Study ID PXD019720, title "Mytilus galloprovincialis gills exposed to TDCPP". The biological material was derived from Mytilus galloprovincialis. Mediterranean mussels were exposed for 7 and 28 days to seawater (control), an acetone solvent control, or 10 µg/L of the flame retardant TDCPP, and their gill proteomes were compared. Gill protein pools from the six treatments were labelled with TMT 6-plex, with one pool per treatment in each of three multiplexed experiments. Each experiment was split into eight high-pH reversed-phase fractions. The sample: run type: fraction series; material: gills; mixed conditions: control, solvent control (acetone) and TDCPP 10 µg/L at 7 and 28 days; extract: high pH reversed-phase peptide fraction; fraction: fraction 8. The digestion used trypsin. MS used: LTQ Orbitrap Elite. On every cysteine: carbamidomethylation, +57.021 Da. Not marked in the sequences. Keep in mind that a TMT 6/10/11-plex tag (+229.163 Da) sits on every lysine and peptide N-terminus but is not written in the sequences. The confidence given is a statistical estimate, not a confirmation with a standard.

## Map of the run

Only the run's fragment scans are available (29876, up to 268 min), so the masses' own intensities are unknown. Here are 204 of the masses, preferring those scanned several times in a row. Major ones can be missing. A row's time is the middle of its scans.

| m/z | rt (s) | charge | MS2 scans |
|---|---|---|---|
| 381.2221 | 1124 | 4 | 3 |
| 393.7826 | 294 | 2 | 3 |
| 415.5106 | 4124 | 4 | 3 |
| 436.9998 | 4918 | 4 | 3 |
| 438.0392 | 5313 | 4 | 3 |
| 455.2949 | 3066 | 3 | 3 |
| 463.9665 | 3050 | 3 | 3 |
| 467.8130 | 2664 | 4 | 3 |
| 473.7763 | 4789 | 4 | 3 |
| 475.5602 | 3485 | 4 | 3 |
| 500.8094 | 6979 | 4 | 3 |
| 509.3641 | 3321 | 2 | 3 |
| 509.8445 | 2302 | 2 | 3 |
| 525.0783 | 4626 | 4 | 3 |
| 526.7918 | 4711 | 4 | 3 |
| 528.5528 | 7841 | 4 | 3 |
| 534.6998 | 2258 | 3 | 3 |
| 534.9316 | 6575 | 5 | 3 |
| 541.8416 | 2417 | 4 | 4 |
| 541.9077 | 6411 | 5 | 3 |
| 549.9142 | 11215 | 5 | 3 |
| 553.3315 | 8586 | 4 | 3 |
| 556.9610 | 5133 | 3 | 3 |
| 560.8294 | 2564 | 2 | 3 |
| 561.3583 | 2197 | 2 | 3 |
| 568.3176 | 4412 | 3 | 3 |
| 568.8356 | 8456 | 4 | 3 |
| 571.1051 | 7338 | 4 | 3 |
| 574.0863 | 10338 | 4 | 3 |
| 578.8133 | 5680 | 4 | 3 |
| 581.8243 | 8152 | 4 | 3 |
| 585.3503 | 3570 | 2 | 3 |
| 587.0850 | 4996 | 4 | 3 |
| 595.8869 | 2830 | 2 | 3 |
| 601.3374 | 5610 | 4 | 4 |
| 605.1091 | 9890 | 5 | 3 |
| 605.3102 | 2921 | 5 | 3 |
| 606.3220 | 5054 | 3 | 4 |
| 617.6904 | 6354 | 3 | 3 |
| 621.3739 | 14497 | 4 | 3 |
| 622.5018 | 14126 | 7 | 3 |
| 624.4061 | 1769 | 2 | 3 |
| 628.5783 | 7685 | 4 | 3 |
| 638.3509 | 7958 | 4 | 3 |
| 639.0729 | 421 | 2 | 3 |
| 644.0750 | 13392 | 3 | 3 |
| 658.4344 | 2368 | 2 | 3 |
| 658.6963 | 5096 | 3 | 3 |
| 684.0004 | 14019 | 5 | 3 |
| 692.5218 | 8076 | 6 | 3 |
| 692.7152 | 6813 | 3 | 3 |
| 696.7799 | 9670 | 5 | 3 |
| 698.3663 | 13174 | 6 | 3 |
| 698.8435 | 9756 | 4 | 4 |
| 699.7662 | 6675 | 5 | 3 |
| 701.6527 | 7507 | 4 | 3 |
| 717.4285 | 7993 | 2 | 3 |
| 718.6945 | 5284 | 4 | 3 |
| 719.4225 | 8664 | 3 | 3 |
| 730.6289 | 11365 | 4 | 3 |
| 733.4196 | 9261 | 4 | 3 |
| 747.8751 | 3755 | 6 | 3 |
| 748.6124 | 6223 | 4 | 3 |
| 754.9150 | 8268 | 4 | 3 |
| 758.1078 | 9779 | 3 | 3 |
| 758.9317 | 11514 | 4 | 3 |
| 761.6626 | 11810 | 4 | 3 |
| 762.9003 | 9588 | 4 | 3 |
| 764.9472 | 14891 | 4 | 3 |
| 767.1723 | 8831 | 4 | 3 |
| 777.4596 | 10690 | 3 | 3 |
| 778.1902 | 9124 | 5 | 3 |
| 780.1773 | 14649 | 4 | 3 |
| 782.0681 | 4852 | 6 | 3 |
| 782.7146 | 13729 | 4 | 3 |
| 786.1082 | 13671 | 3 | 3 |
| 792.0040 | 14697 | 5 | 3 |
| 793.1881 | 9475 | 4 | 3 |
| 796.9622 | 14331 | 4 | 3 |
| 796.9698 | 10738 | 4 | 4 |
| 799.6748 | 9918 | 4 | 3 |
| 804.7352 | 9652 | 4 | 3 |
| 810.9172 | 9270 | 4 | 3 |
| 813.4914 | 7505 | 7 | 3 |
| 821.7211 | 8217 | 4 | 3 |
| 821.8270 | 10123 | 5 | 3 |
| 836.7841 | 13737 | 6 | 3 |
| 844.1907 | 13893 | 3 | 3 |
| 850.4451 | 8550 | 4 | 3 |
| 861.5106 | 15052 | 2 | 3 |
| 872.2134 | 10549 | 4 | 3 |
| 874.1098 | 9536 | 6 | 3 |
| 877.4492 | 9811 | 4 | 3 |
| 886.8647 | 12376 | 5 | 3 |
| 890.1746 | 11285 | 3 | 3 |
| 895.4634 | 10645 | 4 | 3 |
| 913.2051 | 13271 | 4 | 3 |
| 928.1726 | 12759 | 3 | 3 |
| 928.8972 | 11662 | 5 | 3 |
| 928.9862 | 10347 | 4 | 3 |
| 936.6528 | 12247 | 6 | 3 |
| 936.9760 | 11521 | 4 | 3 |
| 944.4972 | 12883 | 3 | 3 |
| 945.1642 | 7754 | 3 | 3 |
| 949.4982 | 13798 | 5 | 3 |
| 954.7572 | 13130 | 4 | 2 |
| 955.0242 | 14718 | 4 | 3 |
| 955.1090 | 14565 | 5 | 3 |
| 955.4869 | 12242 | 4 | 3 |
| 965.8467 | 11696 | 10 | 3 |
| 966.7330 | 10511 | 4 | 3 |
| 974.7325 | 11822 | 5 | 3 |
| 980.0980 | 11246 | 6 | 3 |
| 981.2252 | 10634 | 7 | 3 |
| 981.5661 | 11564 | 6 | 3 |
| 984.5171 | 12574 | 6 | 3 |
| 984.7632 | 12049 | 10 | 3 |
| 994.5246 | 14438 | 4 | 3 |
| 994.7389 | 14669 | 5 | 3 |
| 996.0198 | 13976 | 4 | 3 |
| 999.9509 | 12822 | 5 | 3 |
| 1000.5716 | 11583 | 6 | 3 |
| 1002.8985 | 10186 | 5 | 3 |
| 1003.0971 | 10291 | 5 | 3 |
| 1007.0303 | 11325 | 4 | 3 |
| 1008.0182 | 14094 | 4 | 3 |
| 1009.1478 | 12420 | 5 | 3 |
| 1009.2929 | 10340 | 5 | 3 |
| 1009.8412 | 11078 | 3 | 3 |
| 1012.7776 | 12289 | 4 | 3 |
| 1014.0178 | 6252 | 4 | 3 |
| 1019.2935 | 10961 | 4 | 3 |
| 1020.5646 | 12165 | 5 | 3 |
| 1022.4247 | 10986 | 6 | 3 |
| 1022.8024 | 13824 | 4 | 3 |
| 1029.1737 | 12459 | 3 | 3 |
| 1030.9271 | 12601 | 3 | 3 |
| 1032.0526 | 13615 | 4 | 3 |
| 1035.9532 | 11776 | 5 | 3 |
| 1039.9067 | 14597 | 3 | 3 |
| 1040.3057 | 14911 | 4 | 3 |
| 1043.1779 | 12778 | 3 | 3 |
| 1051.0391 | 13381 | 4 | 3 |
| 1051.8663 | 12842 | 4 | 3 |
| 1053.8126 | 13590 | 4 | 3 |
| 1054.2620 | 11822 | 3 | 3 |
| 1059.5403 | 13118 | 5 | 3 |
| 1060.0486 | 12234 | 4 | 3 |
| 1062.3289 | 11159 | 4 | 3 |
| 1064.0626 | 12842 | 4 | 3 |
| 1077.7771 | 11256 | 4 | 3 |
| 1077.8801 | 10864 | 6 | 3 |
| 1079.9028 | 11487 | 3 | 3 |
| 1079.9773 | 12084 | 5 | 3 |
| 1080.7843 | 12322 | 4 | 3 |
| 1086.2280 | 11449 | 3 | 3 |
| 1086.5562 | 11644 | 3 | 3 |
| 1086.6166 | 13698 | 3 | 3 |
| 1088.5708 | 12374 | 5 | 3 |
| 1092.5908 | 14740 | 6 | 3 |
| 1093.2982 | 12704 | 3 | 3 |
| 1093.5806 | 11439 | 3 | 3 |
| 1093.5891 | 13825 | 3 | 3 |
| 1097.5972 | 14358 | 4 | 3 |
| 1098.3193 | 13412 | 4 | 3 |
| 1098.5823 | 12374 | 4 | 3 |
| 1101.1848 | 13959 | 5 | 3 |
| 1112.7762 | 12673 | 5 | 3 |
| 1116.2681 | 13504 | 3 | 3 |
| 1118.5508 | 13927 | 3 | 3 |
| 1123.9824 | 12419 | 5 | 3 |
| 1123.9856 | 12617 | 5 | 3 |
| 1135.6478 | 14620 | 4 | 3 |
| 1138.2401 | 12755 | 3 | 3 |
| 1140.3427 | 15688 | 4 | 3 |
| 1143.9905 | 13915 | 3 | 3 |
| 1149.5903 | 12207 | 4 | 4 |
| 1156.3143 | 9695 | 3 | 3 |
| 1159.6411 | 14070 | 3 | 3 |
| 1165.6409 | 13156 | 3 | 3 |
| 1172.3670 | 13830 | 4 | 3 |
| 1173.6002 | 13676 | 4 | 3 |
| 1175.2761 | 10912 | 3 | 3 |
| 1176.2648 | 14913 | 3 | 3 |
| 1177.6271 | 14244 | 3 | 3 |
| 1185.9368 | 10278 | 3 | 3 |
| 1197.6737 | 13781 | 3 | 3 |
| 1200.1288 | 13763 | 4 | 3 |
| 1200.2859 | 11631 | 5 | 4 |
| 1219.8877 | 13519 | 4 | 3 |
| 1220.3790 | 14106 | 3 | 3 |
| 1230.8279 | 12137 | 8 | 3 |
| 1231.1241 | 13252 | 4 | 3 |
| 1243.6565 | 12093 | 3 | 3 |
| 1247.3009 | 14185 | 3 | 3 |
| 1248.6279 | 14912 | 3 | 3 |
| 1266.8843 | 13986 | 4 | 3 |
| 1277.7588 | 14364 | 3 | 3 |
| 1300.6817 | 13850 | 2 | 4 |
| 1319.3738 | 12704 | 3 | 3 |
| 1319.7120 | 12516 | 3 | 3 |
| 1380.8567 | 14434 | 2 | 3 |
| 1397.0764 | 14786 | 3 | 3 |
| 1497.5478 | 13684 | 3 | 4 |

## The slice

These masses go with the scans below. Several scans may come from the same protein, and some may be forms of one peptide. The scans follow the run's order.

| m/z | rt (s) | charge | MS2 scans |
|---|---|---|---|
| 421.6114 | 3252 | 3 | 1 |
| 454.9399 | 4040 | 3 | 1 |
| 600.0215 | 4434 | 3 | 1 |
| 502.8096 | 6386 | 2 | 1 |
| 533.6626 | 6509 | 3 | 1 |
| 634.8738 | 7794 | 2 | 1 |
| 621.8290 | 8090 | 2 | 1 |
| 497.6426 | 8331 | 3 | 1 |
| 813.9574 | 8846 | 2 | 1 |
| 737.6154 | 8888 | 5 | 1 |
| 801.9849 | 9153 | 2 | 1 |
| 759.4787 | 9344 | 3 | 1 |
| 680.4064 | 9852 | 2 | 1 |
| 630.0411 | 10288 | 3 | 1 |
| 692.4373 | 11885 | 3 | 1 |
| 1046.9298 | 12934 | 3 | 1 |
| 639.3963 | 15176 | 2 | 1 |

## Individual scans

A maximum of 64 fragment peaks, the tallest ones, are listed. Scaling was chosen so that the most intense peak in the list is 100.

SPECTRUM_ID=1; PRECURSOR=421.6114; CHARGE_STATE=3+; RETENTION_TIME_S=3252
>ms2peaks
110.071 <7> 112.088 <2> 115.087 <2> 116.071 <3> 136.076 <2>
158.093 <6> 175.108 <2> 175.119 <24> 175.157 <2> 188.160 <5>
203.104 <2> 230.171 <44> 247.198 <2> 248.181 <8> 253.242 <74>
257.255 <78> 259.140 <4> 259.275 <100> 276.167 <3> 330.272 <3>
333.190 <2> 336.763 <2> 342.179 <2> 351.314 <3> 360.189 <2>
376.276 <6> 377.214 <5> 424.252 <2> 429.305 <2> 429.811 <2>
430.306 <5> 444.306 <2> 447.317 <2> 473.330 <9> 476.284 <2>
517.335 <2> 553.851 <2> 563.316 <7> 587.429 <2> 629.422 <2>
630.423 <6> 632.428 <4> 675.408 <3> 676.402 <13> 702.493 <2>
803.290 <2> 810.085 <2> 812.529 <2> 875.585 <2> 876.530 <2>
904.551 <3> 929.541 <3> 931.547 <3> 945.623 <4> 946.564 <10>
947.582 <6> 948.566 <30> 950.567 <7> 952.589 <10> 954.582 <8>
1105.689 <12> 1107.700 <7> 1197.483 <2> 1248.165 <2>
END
Fragment matches: y1 = 175.12, y2 = 276.17, y3 = 377.21, y4 = 476.28, y5 = 563.32, y6 = 676.40, b1 = 587.43, y1-NH3 = 158.09, y2-NH3 = 259.14, y3-NH3 = 360.19, imm R-NH3 = 112.09, cleaved tag = 230.17
Sequences that fit:
  KLSVTTR (very likely)
Source protein: Beta-taxilin (MGAL_10B076105, A0A8B6EQC4)

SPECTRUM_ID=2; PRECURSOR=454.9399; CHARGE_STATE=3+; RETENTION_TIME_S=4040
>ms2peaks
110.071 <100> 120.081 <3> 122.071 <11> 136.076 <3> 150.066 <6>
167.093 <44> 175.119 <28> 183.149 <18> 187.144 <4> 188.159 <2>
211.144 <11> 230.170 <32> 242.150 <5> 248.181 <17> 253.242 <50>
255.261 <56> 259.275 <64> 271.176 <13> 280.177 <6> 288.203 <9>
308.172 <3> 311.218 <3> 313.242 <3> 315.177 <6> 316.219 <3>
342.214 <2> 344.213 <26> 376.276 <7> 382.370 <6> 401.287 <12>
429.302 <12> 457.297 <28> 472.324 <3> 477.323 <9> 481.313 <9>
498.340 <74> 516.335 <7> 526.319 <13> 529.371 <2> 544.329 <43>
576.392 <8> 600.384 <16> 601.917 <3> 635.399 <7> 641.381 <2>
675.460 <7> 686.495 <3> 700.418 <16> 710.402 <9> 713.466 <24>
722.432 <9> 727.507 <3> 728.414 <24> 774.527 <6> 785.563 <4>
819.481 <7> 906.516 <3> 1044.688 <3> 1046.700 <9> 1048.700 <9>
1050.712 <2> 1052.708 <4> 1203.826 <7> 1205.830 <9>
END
Fragment matches: y1 = 175.12, y2 = 288.20, y3 = 401.29, y4 = 498.34, y5 = 635.40, y6 = 722.43, y7 = 819.48, y8 = 906.52, b1 = 344.21, b2 = 457.30, b3 = 544.33, b4 = 641.38, b5 = 728.41, y2-NH3 = 271.18, y4-NH3 = 481.31, b3-H2O = 526.32, b5-H2O = 710.40, a1 = 316.22, a2 = 429.30, a3 = 516.34, a5 = 700.42, internal PI-CO = 183.15, internal PI = 211.14, imm H = 110.07, cleaved tag = 230.17
Sequences that fit:
  NLSPSHPILR (near certain)
Source protein: Arachidonate 5-lipoxygenase (MGAL_10B085277, A0A8B6DH95)

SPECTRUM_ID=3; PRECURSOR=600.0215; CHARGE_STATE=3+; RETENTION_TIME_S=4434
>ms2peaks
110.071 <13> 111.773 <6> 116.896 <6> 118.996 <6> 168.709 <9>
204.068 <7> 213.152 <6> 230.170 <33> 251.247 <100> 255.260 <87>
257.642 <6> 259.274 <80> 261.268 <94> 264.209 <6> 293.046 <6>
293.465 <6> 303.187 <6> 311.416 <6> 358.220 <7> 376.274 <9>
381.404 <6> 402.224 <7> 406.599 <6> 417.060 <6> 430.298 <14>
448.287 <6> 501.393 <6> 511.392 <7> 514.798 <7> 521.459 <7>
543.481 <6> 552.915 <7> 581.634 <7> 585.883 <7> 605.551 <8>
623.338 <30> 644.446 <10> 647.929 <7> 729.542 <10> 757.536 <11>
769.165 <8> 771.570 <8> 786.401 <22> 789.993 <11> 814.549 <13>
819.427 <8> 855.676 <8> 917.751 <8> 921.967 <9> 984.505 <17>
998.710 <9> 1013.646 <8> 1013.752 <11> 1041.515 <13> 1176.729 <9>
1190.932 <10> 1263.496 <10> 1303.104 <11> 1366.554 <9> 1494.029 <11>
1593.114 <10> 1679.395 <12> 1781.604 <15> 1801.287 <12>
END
Fragment matches: y1 = 376.27, y3 = 623.34, y4 = 786.40, y6 = 984.51, y7 = 1041.52, b2 = 644.45, b3 = 757.54, b4 = 814.55, a3 = 729.54, cleaved tag = 230.17
Sequences that fit:
  KGIGPTYSCK (very likely)
Source protein: Adenylosuccinate synthase (MGAL_10B077536, A0A8B6BXW2)

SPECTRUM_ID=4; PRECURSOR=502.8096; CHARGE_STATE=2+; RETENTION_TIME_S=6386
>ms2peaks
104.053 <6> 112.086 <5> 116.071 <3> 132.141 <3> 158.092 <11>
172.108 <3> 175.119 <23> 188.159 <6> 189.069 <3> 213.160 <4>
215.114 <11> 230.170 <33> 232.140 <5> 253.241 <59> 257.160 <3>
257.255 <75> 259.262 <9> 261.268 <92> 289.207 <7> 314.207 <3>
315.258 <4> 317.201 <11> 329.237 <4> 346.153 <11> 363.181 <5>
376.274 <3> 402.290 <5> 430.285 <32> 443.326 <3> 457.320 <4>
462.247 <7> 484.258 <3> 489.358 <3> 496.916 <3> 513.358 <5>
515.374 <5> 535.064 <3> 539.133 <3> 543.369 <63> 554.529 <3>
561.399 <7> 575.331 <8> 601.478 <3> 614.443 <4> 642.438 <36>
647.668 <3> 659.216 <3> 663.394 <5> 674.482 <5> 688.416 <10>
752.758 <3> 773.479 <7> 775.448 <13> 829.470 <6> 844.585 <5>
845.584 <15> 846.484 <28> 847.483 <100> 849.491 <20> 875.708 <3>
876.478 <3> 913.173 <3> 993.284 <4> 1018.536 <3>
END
Fragment matches: y1 = 175.12, y2 = 232.14, y3 = 363.18, y4 = 462.25, y5 = 575.33, y6 = 688.42, b1 = 317.20, b2 = 430.29, b3 = 543.37, b4 = 642.44, b5 = 773.48, y1-NH3 = 158.09, y2-NH3 = 215.11, y3-NH3 = 346.15, a1 = 289.21, a2 = 402.29, a3 = 515.37, a4 = 614.44, imm M = 104.05, imm R-NH3 = 112.09, cleaved tag = 230.17
Sequences that fit:
  SLLVMGR (near certain)
Source protein: glutamine--fructose-6-phosphate transaminase (isomerizing) (MGAL_10B021185, A0A8B6F0E5)

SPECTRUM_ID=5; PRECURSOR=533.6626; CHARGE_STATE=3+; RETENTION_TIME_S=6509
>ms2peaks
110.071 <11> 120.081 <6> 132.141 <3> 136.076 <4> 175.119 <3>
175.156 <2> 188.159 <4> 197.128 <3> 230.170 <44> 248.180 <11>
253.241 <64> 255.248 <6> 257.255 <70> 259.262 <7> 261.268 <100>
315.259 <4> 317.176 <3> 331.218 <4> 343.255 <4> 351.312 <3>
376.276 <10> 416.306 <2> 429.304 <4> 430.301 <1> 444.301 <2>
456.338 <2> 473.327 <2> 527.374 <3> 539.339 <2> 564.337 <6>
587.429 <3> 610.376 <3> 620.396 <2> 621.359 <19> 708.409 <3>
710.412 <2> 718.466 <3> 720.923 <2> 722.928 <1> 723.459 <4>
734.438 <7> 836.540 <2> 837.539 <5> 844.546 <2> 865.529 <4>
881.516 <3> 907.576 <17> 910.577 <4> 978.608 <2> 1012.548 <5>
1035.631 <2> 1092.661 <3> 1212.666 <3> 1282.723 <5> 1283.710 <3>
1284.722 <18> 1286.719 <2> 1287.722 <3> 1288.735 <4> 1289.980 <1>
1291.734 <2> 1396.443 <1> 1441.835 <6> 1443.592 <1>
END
Fragment matches: y1 = 376.28, y3 = 564.34, y4 = 621.36, y5 = 734.44, y6 = 881.52, y7 = 1012.55, b1 = 587.43, b2 = 718.47, b3 = 865.53, b4 = 978.61, b5 = 1035.63, b6 = 1092.66, a3 = 837.54, imm F = 120.08, cleaved tag = 230.17
Sequences that fit:
  KMFIGGMK (very likely)
Source protein: Heterogeneous nuclear ribonucleoprotein A1/A3 (MGAL_10B015944, A0A8B6D225)

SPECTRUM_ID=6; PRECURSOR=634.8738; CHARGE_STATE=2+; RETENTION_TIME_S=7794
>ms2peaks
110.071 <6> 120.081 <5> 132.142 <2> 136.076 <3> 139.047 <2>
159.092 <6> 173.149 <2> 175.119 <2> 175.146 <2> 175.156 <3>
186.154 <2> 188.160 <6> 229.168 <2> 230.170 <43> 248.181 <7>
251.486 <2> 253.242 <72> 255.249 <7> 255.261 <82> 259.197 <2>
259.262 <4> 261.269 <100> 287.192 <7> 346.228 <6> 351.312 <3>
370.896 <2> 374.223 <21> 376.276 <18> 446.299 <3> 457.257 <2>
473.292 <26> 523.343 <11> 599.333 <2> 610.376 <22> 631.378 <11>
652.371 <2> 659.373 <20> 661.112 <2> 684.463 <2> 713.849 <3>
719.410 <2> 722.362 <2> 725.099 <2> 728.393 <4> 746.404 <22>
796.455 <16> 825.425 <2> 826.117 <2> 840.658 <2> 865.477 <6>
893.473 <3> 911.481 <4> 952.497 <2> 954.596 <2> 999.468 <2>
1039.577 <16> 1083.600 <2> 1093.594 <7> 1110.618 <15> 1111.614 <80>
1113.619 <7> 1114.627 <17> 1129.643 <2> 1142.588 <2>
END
Fragment matches: y1 = 376.28, y2 = 523.34, y3 = 610.38, y4 = 796.46, b1 = 287.19, b2 = 374.22, b3 = 473.29, b4 = 659.37, b5 = 746.40, b6 = 893.47, b5-H2O = 728.39, a1 = 259.20, a2 = 346.23, a4 = 631.38, a6 = 865.48, imm F = 120.08, imm W = 159.09, cleaved tag = 230.17
Sequences that fit:
  GSVWSFK (near certain)
Source protein: EML-like second beta-propeller domain-containing protein (MGAL_10B092170B, A0A8B6GWZ7)

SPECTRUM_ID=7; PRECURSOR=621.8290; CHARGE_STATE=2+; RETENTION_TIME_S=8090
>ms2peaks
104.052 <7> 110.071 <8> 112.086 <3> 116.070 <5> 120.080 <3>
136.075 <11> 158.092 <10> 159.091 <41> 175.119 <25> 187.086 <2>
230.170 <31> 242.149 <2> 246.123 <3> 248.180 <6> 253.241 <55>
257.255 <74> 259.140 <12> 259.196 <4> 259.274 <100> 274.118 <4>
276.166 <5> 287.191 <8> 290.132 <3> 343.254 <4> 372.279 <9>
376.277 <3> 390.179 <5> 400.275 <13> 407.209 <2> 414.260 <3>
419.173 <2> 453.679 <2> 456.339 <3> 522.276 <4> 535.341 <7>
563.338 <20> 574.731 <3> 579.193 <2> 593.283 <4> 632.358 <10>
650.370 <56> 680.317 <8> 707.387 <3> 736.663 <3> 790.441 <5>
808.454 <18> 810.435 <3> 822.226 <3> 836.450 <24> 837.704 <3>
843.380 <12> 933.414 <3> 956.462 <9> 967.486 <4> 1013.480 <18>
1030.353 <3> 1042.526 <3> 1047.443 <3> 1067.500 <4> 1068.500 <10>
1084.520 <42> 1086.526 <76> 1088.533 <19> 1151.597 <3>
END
Fragment matches: y1 = 175.12, y2 = 276.17, y3 = 407.21, y4 = 593.28, y5 = 680.32, y6 = 843.38, y7 = 956.46, b1 = 287.19, b2 = 400.28, b3 = 563.34, b4 = 650.37, b5 = 836.45, b6 = 967.49, y1-NH3 = 158.09, y2-NH3 = 259.14, y3-NH3 = 390.18, b4-H2O = 632.36, a1 = 259.20, a2 = 372.28, a3 = 535.34, a5 = 808.45, internal WMT = 419.17, imm M = 104.05, imm R-NH3 = 112.09, imm Y = 136.08, imm W = 159.09, cleaved tag = 230.17
Sequences that fit:
  GLYSWMTR (near certain)
Source protein: Proteasome subunit beta (MGAL_10B037470, A0A8B6BMX1)

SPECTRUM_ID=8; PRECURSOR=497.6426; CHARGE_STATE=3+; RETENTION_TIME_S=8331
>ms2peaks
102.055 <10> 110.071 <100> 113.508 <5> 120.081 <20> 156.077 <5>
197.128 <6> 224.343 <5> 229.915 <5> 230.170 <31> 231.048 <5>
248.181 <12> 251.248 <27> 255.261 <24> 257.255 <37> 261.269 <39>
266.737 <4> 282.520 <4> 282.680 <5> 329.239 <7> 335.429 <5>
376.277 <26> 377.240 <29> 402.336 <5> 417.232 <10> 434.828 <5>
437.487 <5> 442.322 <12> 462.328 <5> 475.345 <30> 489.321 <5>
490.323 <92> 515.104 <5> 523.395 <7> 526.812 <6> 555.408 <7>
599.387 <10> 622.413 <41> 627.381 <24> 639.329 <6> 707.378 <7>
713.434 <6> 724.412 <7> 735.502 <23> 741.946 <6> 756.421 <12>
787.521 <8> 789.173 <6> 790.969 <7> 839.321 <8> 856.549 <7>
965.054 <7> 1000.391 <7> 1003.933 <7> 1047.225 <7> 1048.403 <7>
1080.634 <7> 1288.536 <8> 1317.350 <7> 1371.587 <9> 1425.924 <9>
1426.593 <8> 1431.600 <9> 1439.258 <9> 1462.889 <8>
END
Fragment matches: y1 = 376.28, y2 = 475.35, y3 = 622.41, y4 = 735.50, b1 = 377.24, b2 = 490.32, b3 = 627.38, b4 = 756.42, a2 = 462.33, a3 = 599.39, imm E = 102.06, imm H = 110.07, imm F = 120.08, cleaved tag = 230.17
Sequences that fit:
  FLHEIFVK (near certain)
Source protein: Steroid 21-hydroxylase (MGAL_10B042618, A0A8B6EI42)

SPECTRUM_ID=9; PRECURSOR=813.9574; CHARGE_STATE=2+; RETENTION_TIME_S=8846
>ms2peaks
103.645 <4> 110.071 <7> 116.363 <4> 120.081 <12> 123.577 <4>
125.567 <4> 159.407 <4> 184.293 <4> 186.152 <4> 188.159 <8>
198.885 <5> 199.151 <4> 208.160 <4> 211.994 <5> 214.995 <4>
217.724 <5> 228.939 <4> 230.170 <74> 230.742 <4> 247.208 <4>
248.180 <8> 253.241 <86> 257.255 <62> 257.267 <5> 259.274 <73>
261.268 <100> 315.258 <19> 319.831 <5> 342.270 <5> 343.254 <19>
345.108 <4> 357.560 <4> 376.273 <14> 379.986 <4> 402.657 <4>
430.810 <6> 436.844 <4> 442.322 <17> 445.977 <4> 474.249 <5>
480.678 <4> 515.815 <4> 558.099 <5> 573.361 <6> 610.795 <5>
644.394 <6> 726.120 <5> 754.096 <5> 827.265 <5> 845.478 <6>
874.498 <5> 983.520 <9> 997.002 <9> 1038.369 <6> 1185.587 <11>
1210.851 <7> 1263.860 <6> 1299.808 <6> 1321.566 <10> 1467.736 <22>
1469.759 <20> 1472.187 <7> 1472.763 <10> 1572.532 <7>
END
Fragment matches: y1 = 376.27, y6 = 983.52, y8 = 1185.59, b1 = 343.25, b2 = 442.32, b3 = 573.36, b4 = 644.39, a1 = 315.26, cleaved tag = 230.17
Sequences that fit:
  LVMASGYNWK (very likely)
Source protein: Arachidonate 5-lipoxygenase (MGAL_10B085277, A0A8B6DH95)

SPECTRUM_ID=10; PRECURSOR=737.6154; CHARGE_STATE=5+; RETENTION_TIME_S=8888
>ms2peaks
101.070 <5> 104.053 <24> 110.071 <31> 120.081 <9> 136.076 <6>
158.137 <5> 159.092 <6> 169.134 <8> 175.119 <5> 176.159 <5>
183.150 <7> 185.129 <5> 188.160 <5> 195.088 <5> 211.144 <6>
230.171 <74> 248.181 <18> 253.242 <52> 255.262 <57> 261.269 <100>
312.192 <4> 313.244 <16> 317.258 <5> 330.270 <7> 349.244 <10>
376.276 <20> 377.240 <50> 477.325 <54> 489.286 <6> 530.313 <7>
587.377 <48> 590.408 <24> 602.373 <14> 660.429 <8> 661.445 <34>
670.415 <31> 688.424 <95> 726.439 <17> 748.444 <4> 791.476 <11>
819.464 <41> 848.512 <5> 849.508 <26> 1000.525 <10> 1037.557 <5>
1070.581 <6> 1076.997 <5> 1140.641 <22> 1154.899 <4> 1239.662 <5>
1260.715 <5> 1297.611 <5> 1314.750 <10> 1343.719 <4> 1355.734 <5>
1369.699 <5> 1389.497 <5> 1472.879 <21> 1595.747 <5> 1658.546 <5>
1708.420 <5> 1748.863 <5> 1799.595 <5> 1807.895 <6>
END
Fragment matches: y1 = 376.28, y2 = 477.33, y3 = 590.41, y4 = 661.45, y6 = 849.51, y9 = 1140.64, y15^2 = 1070.58, b1 = 377.24, b3 = 587.38, b4 = 688.42, b5 = 819.46, b4-H2O = 670.42, a1 = 349.24, a4 = 660.43, internal PL-CO = 183.15, internal AI = 185.13, internal GH = 195.09, internal PL = 211.14, internal PLT = 312.19, internal DGK = 530.31, internal PVDGK = 726.44, internal PTWEEK = 1000.53, imm M = 104.05, imm H = 110.07, imm F = 120.08, imm W = 159.09, cleaved tag = 230.17
Sequences that fit:
  FPLTMPVDGKPTWEEKPGHGMAITK (very likely)
Source protein: EML-like second beta-propeller domain-containing protein (MGAL_10B092170B, A0A8B6GWZ7)

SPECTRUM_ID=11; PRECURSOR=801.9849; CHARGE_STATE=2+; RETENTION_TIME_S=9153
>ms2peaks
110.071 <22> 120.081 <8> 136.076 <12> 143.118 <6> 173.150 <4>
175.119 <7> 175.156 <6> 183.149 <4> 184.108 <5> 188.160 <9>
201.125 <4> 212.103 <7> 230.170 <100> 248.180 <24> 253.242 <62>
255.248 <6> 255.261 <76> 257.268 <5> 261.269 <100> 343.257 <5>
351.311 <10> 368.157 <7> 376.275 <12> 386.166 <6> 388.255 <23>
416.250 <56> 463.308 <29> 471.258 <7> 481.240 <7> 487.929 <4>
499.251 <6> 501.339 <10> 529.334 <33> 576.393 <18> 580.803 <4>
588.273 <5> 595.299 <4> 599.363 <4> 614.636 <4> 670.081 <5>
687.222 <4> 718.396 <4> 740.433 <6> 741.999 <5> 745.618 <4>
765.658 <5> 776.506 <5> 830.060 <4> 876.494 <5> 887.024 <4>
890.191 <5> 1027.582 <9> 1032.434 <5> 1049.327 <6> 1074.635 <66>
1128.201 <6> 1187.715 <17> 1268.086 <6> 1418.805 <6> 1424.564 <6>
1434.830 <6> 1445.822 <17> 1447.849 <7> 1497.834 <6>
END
Fragment matches: y1 = 376.28, y2 = 463.31, y3 = 576.39, y5 = 776.51, y8 = 1074.64, y9 = 1187.72, b1 = 416.25, b2 = 529.33, b4 = 740.43, b7 = 1027.58, a1 = 388.26, a2 = 501.34, internal PNSS = 386.17, internal PNSSI = 499.25, cleaved tag = 230.17
Sequences that fit:
  WLPNSSIISK (near certain)
Source protein: Fibronectin type-III domain-containing protein (MGAL_10B018343, A0A8B6G0F8)

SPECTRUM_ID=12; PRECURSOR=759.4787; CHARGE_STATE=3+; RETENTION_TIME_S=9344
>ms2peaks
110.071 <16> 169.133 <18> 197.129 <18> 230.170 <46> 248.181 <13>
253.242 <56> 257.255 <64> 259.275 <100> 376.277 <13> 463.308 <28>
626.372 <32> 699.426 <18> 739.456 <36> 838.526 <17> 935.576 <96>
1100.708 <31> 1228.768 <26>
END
Fragment matches: y1 = 376.28, y2 = 463.31, y3 = 626.37, y4 = 739.46, y5 = 838.53, y6 = 935.58, b6 = 1100.71, b7 = 1228.77, internal PV-CO = 169.13, internal PV = 197.13, cleaved tag = 230.17
Sequences that fit:
  AKLLTDQIPVLYSK (near certain)
Source protein: glutamine--fructose-6-phosphate transaminase (isomerizing) (MGAL_10B021185, A0A8B6F0E5)

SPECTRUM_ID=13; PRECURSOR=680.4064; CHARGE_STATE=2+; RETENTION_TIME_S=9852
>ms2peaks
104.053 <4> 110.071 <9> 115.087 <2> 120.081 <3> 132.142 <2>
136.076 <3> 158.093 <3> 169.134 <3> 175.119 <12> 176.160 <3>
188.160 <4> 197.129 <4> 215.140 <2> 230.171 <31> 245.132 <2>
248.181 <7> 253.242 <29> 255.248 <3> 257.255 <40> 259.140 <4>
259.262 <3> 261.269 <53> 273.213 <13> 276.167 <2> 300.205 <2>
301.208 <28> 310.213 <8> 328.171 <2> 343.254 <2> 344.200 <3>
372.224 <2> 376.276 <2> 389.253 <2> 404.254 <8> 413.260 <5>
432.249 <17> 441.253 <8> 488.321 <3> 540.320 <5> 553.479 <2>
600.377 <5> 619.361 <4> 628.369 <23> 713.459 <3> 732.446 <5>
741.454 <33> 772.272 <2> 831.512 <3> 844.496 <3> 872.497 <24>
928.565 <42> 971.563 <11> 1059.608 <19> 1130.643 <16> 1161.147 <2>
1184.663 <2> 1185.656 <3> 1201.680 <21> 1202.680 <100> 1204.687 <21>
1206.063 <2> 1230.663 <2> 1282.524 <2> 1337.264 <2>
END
Fragment matches: y1 = 175.12, y2 = 276.17, y3 = 389.25, y4 = 488.32, y5 = 619.36, y6 = 732.45, y7 = 831.51, y8 = 928.57, y9 = 1059.61, b1 = 301.21, b2 = 432.25, b4 = 628.37, b5 = 741.45, b6 = 872.50, b7 = 971.56, y1-NH3 = 158.09, y2-NH3 = 259.14, y3-NH3 = 372.22, a1 = 273.21, a2 = 404.25, a4 = 600.38, a5 = 713.46, a6 = 844.50, internal PVL = 310.21, internal MPV = 328.17, internal VLM = 344.20, internal MPVL = 441.25, internal PVLMV = 540.32, imm M = 104.05, cleaved tag = 230.17
Sequences that fit:
  AMPVLMVITR (near certain)
Source protein: glutamine--fructose-6-phosphate transaminase (isomerizing) (MGAL_10B021185, A0A8B6F0E5)

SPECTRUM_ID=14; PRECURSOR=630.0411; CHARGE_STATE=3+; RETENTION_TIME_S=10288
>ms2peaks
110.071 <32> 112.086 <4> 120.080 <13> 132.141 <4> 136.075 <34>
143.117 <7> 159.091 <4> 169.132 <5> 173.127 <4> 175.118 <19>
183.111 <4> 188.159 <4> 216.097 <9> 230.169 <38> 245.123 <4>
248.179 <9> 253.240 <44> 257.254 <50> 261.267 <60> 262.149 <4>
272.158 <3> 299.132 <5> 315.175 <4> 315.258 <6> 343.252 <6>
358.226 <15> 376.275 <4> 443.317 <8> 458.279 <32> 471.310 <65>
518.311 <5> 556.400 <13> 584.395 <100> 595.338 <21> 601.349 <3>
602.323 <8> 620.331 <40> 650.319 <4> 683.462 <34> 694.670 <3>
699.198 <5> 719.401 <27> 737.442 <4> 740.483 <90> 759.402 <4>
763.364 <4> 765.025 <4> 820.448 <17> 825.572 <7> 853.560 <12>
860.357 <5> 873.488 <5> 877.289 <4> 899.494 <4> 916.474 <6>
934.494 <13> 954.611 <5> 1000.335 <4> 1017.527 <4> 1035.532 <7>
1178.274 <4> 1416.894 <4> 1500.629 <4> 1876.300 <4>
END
Fragment matches: y1 = 175.12, y2 = 262.15, y6 = 620.33, y7 = 719.40, y8 = 820.45, y9 = 934.49, y10 = 1035.53, b2 = 358.23, b3 = 471.31, b4 = 584.40, b5 = 683.46, b6 = 740.48, b7 = 853.56, b8 = 954.61, y2-NH3 = 245.12, y6-H2O = 602.32, y9-H2O = 916.47, y10-H2O = 1017.53, a3 = 443.32, a4 = 556.40, a7 = 825.57, internal TN = 216.10, internal GIT = 272.16, imm R-NH3 = 112.09, cleaved tag = 230.17
Sequences that fit:
  GALIVGITNTVGSTISR (near certain)
Source protein: glutamine--fructose-6-phosphate transaminase (isomerizing) (MGAL_10B021185, A0A8B6F0E5)

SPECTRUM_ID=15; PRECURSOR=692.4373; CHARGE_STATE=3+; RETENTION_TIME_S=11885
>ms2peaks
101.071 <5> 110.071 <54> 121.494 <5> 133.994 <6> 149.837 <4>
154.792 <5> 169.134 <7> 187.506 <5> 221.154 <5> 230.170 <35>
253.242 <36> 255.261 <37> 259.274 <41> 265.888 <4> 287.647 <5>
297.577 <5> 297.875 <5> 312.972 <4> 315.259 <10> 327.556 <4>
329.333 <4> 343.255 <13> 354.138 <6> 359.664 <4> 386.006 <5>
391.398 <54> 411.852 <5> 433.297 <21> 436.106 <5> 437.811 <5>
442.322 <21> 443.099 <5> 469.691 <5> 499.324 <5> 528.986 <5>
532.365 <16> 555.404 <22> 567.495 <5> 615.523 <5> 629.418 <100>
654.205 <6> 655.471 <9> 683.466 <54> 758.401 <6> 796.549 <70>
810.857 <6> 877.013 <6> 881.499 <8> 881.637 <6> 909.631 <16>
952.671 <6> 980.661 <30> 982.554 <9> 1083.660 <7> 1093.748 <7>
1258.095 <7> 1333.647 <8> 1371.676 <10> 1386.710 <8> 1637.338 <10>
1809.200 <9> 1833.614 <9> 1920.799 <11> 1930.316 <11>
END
Fragment matches: y2 = 433.30, y3 = 532.37, y4 = 629.42, y6 = 881.50, y7 = 982.55, b1 = 343.26, b2 = 442.32, b3 = 555.40, b4 = 683.47, b5 = 796.55, b6 = 909.63, b7 = 980.66, b8 = 1093.75, a1 = 315.26, a4 = 655.47, a6 = 881.64, a7 = 952.67, internal TDH = 354.14, imm Q = 101.07, imm H = 110.07, cleaved tag = 230.17
Sequences that fit:
  IVLQLIALTDHPVGK (near certain)
Source protein: Fibronectin type-III domain-containing protein (MGAL_10B018343, A0A8B6G0F8)

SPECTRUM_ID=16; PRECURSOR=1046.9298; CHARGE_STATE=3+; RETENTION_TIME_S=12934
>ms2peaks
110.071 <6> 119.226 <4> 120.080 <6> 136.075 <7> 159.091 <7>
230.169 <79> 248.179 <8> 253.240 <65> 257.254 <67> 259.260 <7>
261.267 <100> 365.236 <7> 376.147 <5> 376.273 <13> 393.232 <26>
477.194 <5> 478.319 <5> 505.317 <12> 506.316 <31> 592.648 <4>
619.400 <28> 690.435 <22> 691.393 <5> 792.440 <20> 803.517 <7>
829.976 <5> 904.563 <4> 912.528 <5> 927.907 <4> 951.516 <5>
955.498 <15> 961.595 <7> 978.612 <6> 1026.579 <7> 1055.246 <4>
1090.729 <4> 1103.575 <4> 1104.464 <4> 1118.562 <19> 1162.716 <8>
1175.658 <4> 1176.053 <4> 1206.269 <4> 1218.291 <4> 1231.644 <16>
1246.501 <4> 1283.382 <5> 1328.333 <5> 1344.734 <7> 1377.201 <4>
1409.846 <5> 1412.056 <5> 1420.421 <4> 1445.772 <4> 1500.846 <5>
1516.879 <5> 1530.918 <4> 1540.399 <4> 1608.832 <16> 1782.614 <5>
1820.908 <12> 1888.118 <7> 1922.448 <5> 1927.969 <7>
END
Fragment matches: y1 = 376.27, y2 = 505.32, y3 = 691.39, y4 = 792.44, y5 = 955.50, y6 = 1118.56, y7 = 1231.64, y8 = 1344.73, y9 = 1445.77, y10 = 1608.83, y12 = 1820.91, b1 = 393.23, b2 = 506.32, b3 = 619.40, b4 = 690.44, b5 = 803.52, b6 = 904.56, b7 = 961.60, b10 = 1530.92, a1 = 365.24, a2 = 478.32, internal PDY = 376.15, internal PDYT = 477.19, imm Y = 136.08, imm W = 159.09, cleaved tag = 230.17
Sequences that fit:
  YLIALTGKPDYTLLYYTWEK (near certain)
Source protein: EML-like second beta-propeller domain-containing protein (MGAL_10B092170B, A0A8B6GWZ7)

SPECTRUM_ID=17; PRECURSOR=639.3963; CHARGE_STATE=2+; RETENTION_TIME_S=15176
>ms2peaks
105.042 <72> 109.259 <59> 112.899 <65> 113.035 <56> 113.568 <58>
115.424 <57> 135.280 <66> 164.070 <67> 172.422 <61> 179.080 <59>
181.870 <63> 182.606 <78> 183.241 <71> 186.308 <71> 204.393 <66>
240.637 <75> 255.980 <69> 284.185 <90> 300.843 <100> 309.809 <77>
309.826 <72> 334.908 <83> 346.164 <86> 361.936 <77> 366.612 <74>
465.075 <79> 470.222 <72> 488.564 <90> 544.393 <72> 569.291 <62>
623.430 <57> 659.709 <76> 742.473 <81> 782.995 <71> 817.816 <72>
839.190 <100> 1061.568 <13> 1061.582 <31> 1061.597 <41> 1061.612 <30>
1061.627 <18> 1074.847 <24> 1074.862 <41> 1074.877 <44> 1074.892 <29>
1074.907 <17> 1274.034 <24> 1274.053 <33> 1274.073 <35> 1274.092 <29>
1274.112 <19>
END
Fragment matches: -
Sequences that fit: no peptide assigned

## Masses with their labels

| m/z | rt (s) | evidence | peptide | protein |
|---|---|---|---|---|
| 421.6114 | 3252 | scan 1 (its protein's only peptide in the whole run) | KLSVTTR | Beta-taxilin (A0A8B6EQC4) (rests on one peptide) |
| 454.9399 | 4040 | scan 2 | NLSPSHPILR | Arachidonate 5-lipoxygenase (A0A8B6DH95) |
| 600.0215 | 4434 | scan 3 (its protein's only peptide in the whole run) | KGIGPTYSCK | Adenylosuccinate synthase (A0A8B6BXW2) (rests on one peptide) |
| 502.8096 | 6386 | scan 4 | SLLVMGR | glutamine--fructose-6-phosphate transaminase (isomerizing) (A0A8B6F0E5) |
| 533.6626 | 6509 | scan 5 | KMFIGGMK | Heterogeneous nuclear ribonucleoprotein A1/A3 (A0A8B6D225) |
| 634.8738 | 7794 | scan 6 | GSVWSFK | EML-like second beta-propeller domain-containing protein (A0A8B6GWZ7) |
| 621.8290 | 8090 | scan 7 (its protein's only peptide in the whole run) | GLYSWMTR | Proteasome subunit beta (A0A8B6BMX1) (rests on one peptide) |
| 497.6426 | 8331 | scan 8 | FLHEIFVK | Steroid 21-hydroxylase (A0A8B6EI42) |
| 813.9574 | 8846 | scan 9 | LVMASGYNWK | Arachidonate 5-lipoxygenase (A0A8B6DH95) |
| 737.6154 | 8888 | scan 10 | FPLTMPVDGKPTWEEKPGHGMAITK | EML-like second beta-propeller domain-containing protein (A0A8B6GWZ7) |
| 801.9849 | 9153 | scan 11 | WLPNSSIISK | Fibronectin type-III domain-containing protein (A0A8B6G0F8) |
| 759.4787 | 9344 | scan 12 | AKLLTDQIPVLYSK | glutamine--fructose-6-phosphate transaminase (isomerizing) (A0A8B6F0E5) |
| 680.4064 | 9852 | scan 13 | AMPVLMVITR | glutamine--fructose-6-phosphate transaminase (isomerizing) (A0A8B6F0E5) |
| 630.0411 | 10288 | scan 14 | GALIVGITNTVGSTISR | glutamine--fructose-6-phosphate transaminase (isomerizing) (A0A8B6F0E5) |
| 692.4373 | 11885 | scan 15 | IVLQLIALTDHPVGK | Fibronectin type-III domain-containing protein (A0A8B6G0F8) |
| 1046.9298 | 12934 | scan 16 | YLIALTGKPDYTLLYYTWEK | EML-like second beta-propeller domain-containing protein (A0A8B6GWZ7) |
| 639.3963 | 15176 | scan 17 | unassigned | - |

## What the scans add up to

- Scans 2 and 9: 2 peptides of Arachidonate 5-lipoxygenase (MGAL_10B085277, A0A8B6DH95). These scans cover residues 13-22 and 198-207 of its 489 residues.
- Scans 4, 12, 13 and 14: 4 peptides of glutamine--fructose-6-phosphate transaminase (isomerizing) (MGAL_10B021185, A0A8B6F0E5). These scans cover residues 47-60, 281-297, 380-386 and 427-436 of its 524 residues.
- Scans 6, 10 and 16: 3 peptides of EML-like second beta-propeller domain-containing protein (MGAL_10B092170B, A0A8B6GWZ7). These scans cover residues 177-196 and 647-678 of its 1274 residues.
- Scans 11 and 15: 2 peptides of Fibronectin type-III domain-containing protein (MGAL_10B018343, A0A8B6G0F8). These scans cover residues 576-590 and 871-880 of its 2164 residues.